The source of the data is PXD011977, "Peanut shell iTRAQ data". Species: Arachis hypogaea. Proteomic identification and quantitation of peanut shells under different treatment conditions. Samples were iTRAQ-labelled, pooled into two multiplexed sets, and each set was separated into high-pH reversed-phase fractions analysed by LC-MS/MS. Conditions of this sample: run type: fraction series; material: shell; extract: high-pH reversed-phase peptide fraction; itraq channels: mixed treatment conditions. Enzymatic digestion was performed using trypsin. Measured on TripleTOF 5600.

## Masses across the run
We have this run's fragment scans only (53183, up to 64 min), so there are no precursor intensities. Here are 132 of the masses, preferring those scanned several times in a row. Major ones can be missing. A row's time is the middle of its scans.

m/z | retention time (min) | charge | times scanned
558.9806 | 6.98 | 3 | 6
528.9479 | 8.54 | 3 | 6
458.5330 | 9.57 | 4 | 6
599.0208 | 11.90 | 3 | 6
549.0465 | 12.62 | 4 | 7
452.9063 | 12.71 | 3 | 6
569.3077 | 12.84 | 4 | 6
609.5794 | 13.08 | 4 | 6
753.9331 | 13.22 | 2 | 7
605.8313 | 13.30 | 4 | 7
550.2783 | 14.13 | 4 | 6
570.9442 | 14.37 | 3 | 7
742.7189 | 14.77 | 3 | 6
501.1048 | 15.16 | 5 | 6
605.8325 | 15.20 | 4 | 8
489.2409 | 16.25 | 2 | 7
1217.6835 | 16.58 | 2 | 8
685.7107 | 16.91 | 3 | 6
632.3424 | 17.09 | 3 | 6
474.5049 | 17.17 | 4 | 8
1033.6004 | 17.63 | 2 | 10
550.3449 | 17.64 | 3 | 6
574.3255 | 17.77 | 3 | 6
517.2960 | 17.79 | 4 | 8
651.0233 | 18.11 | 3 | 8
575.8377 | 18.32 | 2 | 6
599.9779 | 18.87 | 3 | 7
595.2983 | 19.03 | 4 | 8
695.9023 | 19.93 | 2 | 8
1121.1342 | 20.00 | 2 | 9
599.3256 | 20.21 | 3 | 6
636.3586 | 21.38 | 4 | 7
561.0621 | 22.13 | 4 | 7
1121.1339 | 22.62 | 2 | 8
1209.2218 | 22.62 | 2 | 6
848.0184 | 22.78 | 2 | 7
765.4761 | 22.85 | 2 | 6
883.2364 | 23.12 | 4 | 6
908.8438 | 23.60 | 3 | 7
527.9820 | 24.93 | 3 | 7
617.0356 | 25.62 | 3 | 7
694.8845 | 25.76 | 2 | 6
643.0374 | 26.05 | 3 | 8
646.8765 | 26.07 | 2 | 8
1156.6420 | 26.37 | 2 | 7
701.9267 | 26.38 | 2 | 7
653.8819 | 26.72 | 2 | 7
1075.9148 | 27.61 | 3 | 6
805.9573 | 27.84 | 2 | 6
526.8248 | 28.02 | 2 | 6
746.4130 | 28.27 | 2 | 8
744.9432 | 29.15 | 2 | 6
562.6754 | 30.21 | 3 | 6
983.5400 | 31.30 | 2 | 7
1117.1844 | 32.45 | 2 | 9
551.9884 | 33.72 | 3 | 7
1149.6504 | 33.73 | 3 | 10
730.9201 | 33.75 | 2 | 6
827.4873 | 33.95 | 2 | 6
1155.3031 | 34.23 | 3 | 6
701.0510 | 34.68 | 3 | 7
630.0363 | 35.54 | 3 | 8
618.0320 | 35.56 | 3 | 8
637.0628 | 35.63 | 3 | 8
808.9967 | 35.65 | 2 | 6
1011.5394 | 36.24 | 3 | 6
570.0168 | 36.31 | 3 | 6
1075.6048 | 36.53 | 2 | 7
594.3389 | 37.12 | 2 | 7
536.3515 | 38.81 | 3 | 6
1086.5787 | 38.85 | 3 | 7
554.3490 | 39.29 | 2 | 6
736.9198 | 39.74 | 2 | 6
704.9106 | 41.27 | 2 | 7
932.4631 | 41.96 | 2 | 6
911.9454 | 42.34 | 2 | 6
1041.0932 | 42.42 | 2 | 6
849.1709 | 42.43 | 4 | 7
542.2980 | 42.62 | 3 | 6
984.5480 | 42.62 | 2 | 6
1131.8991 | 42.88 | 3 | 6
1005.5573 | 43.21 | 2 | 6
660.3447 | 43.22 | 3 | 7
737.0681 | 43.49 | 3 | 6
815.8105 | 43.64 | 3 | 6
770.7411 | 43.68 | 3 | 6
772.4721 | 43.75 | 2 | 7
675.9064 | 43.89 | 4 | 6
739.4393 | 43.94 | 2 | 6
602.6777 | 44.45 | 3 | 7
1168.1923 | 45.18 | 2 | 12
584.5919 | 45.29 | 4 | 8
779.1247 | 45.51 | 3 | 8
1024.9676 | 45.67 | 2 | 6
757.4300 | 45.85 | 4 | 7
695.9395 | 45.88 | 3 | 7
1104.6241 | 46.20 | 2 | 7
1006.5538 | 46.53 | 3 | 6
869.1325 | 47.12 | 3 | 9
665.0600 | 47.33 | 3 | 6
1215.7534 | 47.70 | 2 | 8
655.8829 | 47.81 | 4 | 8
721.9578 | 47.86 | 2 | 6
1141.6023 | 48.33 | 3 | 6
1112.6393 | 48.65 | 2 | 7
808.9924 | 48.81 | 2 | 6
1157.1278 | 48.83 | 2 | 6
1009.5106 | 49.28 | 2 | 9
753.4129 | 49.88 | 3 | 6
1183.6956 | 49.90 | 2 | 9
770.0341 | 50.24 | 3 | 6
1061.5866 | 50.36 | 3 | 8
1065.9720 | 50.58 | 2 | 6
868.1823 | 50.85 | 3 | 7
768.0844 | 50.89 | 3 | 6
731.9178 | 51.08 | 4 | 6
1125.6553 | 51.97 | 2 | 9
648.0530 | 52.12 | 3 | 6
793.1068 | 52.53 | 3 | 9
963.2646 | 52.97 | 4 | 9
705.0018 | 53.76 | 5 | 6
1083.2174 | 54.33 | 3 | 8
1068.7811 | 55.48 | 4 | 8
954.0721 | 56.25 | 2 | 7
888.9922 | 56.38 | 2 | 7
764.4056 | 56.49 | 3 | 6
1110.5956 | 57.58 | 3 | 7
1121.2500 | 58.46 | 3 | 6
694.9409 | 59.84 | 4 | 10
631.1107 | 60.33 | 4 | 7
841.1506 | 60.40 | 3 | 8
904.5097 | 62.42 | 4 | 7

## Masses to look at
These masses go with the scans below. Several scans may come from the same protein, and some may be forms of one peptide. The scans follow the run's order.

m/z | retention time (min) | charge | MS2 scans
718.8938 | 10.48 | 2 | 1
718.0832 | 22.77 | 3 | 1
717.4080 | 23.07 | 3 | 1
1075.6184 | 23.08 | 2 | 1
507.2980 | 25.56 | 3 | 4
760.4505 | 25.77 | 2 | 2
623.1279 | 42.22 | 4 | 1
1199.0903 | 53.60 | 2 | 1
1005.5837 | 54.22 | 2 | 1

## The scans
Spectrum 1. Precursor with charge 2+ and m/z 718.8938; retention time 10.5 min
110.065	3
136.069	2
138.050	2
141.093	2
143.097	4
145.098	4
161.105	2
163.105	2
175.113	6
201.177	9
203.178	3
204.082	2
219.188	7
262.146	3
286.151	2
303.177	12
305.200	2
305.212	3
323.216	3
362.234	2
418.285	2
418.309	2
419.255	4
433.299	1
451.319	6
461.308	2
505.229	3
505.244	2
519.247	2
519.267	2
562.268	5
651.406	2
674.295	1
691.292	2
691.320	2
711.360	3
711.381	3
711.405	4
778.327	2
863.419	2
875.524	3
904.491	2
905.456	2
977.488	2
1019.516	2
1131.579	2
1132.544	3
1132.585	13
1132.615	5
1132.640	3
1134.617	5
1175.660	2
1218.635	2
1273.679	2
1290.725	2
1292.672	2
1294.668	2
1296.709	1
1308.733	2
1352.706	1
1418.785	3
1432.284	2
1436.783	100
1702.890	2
Peaks accounted for: 303.177: y2 +QR; 505.229: y4 +SD; 562.268: y5 +G; 362.234: b1 +[iTRAQ8plex]-G; 461.308: b2 +V; 875.524: b6; 1134.617: b9 +GSD; 286.151: y2-NH3; 433.299: a2; 1436.783: prec
Sequence: [iTRAQ8plex]-GVLSVDGSDQR, 90%
Protein: CobW C-terminal domain-containing protein (Ahy_A01g003754, A0A445ETQ5)

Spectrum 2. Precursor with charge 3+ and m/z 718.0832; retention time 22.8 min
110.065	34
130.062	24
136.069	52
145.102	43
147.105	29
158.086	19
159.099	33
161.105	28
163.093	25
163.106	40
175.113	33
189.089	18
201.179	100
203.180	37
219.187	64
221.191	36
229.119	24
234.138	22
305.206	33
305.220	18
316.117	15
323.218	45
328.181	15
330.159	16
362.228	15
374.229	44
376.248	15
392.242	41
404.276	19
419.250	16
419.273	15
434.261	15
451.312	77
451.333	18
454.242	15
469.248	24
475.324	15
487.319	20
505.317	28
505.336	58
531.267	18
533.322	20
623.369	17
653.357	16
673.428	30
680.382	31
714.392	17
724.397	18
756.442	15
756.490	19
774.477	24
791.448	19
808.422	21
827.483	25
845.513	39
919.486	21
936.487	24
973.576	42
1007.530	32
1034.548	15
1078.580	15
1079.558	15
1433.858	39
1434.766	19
Peaks accounted for: 680.382: y6; 1007.530: y9 +AQQ; 1078.580: y10 +A; 653.357: y12++ +QV; 505.336: b2 +[iTRAQ8plex]-SL; 673.428: b4 +PA; 774.477: b5 +T; 845.513: b6 +A; 973.576: b7 +Q; 919.486: y8-NH3; 487.319: b2-H2O; 469.248: internal-PATAQ
Sequence: [iTRAQ8plex]-SLPATAQVAAQQGTYLAR selected as M+2, 99%
Protein: NADH:ubiquinone reductase (non-electrogenic) (Ahy_B03g066936, A0A445A5B6)

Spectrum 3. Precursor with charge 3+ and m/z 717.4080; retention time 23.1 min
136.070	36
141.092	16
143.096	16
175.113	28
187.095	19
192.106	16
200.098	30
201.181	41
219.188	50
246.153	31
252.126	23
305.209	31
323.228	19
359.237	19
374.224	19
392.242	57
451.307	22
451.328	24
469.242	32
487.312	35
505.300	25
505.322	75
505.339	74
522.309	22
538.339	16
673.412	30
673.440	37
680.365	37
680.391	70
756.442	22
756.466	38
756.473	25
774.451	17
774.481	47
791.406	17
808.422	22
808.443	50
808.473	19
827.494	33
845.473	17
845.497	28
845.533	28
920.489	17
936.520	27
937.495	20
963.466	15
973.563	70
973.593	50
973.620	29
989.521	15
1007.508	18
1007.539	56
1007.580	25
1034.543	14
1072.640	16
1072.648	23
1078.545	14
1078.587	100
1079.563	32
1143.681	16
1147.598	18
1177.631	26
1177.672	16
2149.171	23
Peaks accounted for: 246.153: y2 +AR; 359.237: y3 +L; 522.309: y4 +Y; 680.365: y6 +GT; 808.422: y7 +Q; 1007.539: y9 +AQ; 1078.545: y10 +A; 1177.631: y11 +V; 392.242: b1 +[iTRAQ8plex]-S; 505.322: b2 +L; 673.412: b4 +PA; 774.481: b5 +T; 845.497: b6 +A; 973.563: b7 +Q; 1072.640: b8 +V; 1143.681: b9 +A; 791.406: y7-NH3; 989.521: y9-H2O; 487.312: b2-H2O; 756.466: b5-H2O; 827.494: b6-H2O; 305.209: intact tag
Sequence: [iTRAQ8plex]-SLPATAQVAAQQGTYLAR, 99%
Protein: NADH:ubiquinone reductase (non-electrogenic) (Ahy_B03g066936, A0A445A5B6)

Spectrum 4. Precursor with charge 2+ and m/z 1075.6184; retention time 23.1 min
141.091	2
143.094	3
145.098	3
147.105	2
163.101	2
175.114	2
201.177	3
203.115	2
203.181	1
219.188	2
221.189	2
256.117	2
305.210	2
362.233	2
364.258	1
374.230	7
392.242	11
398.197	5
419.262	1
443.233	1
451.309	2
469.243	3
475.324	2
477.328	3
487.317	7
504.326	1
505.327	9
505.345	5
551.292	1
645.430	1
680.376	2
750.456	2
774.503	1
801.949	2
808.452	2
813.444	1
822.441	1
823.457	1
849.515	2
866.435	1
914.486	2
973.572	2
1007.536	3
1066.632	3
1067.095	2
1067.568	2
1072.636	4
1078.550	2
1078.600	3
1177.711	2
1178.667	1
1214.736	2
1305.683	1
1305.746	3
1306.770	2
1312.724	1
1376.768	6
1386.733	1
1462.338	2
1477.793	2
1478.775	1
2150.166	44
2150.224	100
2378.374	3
Same neutral mass as scan 3, at another charge and at about the same time. Recurring here: that scan's b1, b2, b7, b8, y6, y9 and y10.
Peaks accounted for: 680.376: y6; 1007.536: y9 +AQQ; 1078.550: y10 +A; 1305.683: y12 +QV; 1477.793: y14 +TA; 392.242: b1 +[iTRAQ8plex]-S; 505.327: b2 +L; 973.572: b7; 1072.636: b8 +V; 487.317: b2-H2O; 364.258: a1; 477.328: a2; 1067.095: prec-NH3++
Sequence: [iTRAQ8plex]-SLPATAQVAAQQGTYLAR, 90%
Protein: NADH:ubiquinone reductase (non-electrogenic) (Ahy_B03g066936, A0A445A5B6)

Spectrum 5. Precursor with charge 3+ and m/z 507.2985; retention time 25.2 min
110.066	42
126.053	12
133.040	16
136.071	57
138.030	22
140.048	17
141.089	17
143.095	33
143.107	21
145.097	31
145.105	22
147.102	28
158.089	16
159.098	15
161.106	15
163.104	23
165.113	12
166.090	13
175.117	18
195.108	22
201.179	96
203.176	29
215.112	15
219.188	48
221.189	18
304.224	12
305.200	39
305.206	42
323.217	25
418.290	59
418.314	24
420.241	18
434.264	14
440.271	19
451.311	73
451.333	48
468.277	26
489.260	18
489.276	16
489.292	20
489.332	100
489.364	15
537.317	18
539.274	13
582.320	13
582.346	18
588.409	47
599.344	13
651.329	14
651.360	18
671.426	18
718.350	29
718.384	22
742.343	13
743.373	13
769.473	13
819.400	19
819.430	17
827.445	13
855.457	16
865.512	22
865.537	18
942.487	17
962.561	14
Peaks accounted for: 175.117: y1 +R; 489.276: y5; 718.350: y8 +GGD; 819.400: y9 +T; 418.290: b1 +[iTRAQ8plex]-I; 489.332: b2 +A; 588.409: b3 +V; 215.112: y2-NH3
Sequence: [iTRAQ8plex]-IAVITGGDSGIGR, 99%
Protein: Glucose and ribitol dehydrogenase (Ahy_A06g027410, A0A445CNJ4)

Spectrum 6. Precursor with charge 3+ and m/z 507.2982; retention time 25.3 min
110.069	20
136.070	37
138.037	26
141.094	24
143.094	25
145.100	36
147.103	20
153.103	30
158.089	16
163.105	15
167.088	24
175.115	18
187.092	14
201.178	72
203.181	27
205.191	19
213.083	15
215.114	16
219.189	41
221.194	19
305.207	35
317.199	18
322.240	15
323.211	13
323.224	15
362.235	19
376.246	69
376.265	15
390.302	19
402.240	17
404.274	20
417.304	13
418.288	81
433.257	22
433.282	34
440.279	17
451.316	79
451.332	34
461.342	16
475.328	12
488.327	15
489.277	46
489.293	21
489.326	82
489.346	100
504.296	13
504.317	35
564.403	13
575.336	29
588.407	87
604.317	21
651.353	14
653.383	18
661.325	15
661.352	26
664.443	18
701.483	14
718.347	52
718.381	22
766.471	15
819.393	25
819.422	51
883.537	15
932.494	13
The same precursor as scan 5 and at about the same time. The peaks in common include that scan's b3, y5, y8 and y9.
Peaks accounted for: 402.240: y4; 489.277: y5 +S; 661.325: y7 +GD; 718.347: y8 +G; 819.393: y9 +T; 588.407: b3 +[iTRAQ8plex]-IAV; 701.483: b4 +I; 215.114: y2-NH3; 390.302: a1; 461.342: a2
Sequence: [iTRAQ8plex]-IAVITGGDSGIGR, 99%
Protein: Glucose and ribitol dehydrogenase (Ahy_A06g027410, A0A445CNJ4)

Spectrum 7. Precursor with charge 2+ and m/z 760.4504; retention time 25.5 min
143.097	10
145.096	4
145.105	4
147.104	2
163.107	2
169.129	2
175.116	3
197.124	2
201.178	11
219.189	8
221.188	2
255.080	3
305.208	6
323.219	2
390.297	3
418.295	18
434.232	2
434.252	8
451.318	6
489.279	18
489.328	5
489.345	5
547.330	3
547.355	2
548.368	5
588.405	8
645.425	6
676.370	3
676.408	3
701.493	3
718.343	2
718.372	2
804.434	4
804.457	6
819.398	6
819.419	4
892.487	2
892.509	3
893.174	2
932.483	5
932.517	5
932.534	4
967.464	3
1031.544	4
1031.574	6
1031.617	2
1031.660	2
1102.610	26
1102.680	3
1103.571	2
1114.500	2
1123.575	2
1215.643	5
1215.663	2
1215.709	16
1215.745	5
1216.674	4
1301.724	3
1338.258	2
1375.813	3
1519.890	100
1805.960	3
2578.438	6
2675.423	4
Same neutral mass as scan 5, at another charge and at about the same time. Shared peaks include that scan's b1, b2, b3, y1, y5, y8 and y9.
Peaks accounted for: 175.116: y1 +R; 489.279: y5; 718.343: y8 +GGD; 819.398: y9 +T; 932.483: y10 +I; 1031.544: y11 +V; 418.295: b1 +[iTRAQ8plex]-I; 489.328: b2 +A; 588.405: b3 +V; 701.493: b4 +I; 1031.617: b8; 390.297: a1
Sequence: [iTRAQ8plex]-IAVITGGDSGIGR, 99%
Protein: Glucose and ribitol dehydrogenase (Ahy_A06g027410, A0A445CNJ4)

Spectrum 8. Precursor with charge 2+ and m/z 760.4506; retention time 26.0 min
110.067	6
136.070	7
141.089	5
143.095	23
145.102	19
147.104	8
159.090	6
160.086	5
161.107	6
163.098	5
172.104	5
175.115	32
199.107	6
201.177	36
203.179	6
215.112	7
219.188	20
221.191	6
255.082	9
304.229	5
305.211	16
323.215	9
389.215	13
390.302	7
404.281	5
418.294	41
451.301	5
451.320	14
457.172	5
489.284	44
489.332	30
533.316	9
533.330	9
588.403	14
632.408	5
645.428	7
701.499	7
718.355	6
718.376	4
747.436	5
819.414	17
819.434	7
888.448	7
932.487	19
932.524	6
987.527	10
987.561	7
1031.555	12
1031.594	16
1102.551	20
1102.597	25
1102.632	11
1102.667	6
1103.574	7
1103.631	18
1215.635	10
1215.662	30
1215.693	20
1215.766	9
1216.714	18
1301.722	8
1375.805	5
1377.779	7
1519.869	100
Same precursor as scan 7 and at about the same time. The peaks in common include that scan's b3, b4, b8, y5, y8, y9, y10 and y11.
Peaks accounted for: 489.284: y5; 718.355: y8 +GGD; 819.414: y9 +T; 932.487: y10 +I; 1031.555: y11 +V; 1102.597: y12 +A; 418.294: b1 +[iTRAQ8plex]-I; 489.332: b2 +A; 588.403: b3 +V; 701.499: b4 +I; 1031.594: b8; 215.112: y2-NH3; 390.302: a1
Sequence: [iTRAQ8plex]-IAVITGGDSGIGR, 99%
Protein: Glucose and ribitol dehydrogenase (Ahy_A06g027410, A0A445CNJ4)

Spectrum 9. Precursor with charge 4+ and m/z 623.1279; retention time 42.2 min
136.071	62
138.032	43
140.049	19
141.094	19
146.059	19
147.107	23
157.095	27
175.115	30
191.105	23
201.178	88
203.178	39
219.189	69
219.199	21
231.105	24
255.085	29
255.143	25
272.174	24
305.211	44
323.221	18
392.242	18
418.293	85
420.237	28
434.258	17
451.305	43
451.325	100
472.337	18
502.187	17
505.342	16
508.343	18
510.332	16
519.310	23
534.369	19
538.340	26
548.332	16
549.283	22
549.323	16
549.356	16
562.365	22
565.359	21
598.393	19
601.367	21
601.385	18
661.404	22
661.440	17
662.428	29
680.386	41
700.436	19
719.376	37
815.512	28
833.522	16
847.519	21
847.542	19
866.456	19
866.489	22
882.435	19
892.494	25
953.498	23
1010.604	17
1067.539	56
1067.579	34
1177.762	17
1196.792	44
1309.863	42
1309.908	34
Peaks accounted for: 451.325: y1 +K[iTRAQ8plex]; 534.369: y4++ +ALK[iTRAQ8plex]; 1196.792: y5 +E; 1309.863: y6 +L; 418.293: b1 +[iTRAQ8plex]-L; 565.359: b2 +F; 680.386: b3 +D; 866.456: b5 +AD; 953.498: b6 +S; 1067.539: b7 +N; 305.211: intact tag
Sequence: [iTRAQ8plex]-LFDADSNILEALK[iTRAQ8plex]K[iTRAQ8plex], 99%
Protein: glucan endo-1,3-beta-D-glucosidase (Ahy_B06g085489, A0A444YUT7)

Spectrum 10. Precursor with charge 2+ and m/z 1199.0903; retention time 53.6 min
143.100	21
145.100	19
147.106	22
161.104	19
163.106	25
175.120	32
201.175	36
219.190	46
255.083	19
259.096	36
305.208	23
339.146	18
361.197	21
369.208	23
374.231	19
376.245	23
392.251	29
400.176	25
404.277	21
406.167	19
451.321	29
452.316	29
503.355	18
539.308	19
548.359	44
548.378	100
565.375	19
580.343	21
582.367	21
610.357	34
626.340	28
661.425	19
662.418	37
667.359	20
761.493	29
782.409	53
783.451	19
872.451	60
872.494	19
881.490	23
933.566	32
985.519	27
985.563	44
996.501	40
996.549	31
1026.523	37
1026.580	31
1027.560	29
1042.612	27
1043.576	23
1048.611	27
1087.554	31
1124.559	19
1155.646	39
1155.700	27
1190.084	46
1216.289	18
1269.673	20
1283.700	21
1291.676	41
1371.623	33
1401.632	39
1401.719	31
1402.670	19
Peaks accounted for: 175.120: y1 +R; 361.197: y2 +W; 1026.523: y8; 1401.632: y11 +MED; 392.251: b1 +[iTRAQ8plex]-S; 539.308: b2 +F; 610.357: b3 +A; 667.359: b4 +G; 782.409: b5 +D; 881.490: b6 +V; 996.501: b7 +D; 1371.623: b10 +MED; 582.367: a3; 1190.084: prec-H2O++
Sequence: [iTRAQ8plex]-SFAGDVDMEDLGFNSFWR, 99%
Protein: indole-3-acetaldehyde oxidase (Ahy_B07g088347, A0A444YEA3)
Likely interfering peptide: [iTRAQ8plex]-AGFYEIGIGAGLESMSTNAMGWDGDVNPK[iTRAQ8plex] [z=3] - 451.321: y1; 548.378: y2; 580.343: b3; 662.418: y3; 761.493: y4; 872.451: b5; 1155.646: b8; 1283.700: b10; 1291.676: y9

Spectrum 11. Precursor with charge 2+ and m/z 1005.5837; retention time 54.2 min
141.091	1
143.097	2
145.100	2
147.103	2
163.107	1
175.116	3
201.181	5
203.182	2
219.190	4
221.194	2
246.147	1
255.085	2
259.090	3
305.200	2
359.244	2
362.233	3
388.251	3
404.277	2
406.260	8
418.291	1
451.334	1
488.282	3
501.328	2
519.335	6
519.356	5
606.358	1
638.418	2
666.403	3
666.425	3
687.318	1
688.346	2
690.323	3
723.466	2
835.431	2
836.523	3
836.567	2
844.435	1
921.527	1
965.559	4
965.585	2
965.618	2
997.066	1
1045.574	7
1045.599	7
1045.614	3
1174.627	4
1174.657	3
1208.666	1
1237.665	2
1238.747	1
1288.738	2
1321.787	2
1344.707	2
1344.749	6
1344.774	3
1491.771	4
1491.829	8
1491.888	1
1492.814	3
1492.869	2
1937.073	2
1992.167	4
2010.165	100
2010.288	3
Peaks accounted for: 175.116: y1 +R; 359.244: y3 +IA; 488.282: y4 +E; 835.431: y7 +FAE; 1045.574: y9 +PL; 1174.627: y10 +E; 1344.707: y12 +GI; 1491.771: y13 +F; 406.260: b1 +[iTRAQ8plex]-T; 519.335: b2 +I; 666.403: b3 +F; 836.523: b5 +GI; 965.559: b6 +E; 501.328: b2-H2O; 638.418: a3; 997.066: prec-NH3++
Sequence: [iTRAQ8plex]-TIFGIEPLFAEEIAR, 99%
Protein: indole-3-acetaldehyde oxidase (Ahy_B07g088347, A0A444YEA3)

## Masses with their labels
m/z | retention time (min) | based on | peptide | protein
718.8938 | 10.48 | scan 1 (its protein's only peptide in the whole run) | [iTRAQ8plex]-GVLSVDGSDQR | CobW C-terminal domain-containing protein (A0A445ETQ5) (rests on one peptide)
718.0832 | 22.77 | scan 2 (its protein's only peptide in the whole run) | [iTRAQ8plex]-SLPATAQVAAQQGTYLAR selected as M+2 | NADH:ubiquinone reductase (non-electrogenic) (A0A445A5B6) (rests on one peptide)
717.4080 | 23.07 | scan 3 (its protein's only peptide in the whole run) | [iTRAQ8plex]-SLPATAQVAAQQGTYLAR | NADH:ubiquinone reductase (non-electrogenic) (A0A445A5B6) (rests on one peptide)
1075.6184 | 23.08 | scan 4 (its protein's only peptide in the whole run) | [iTRAQ8plex]-SLPATAQVAAQQGTYLAR | NADH:ubiquinone reductase (non-electrogenic) (A0A445A5B6) (rests on one peptide)
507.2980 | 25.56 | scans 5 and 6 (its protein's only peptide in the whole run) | [iTRAQ8plex]-IAVITGGDSGIGR | Glucose and ribitol dehydrogenase (A0A445CNJ4) (rests on one peptide)
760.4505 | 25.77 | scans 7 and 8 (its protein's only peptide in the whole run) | [iTRAQ8plex]-IAVITGGDSGIGR | Glucose and ribitol dehydrogenase (A0A445CNJ4) (rests on one peptide)
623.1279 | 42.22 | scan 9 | [iTRAQ8plex]-LFDADSNILEALK[iTRAQ8plex]K[iTRAQ8plex] | glucan endo-1,3-beta-D-glucosidase (A0A444YUT7)
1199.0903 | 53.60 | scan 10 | [iTRAQ8plex]-SFAGDVDMEDLGFNSFWR | indole-3-acetaldehyde oxidase (A0A444YEA3)
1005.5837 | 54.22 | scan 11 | [iTRAQ8plex]-TIFGIEPLFAEEIAR | indole-3-acetaldehyde oxidase (A0A444YEA3)

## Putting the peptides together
- Scans 10 and 11: 2 peptides of indole-3-acetaldehyde oxidase (Ahy_B07g088347, A0A444YEA3). These scans cover residues 185-202 and 674-688 of its 1362 residues.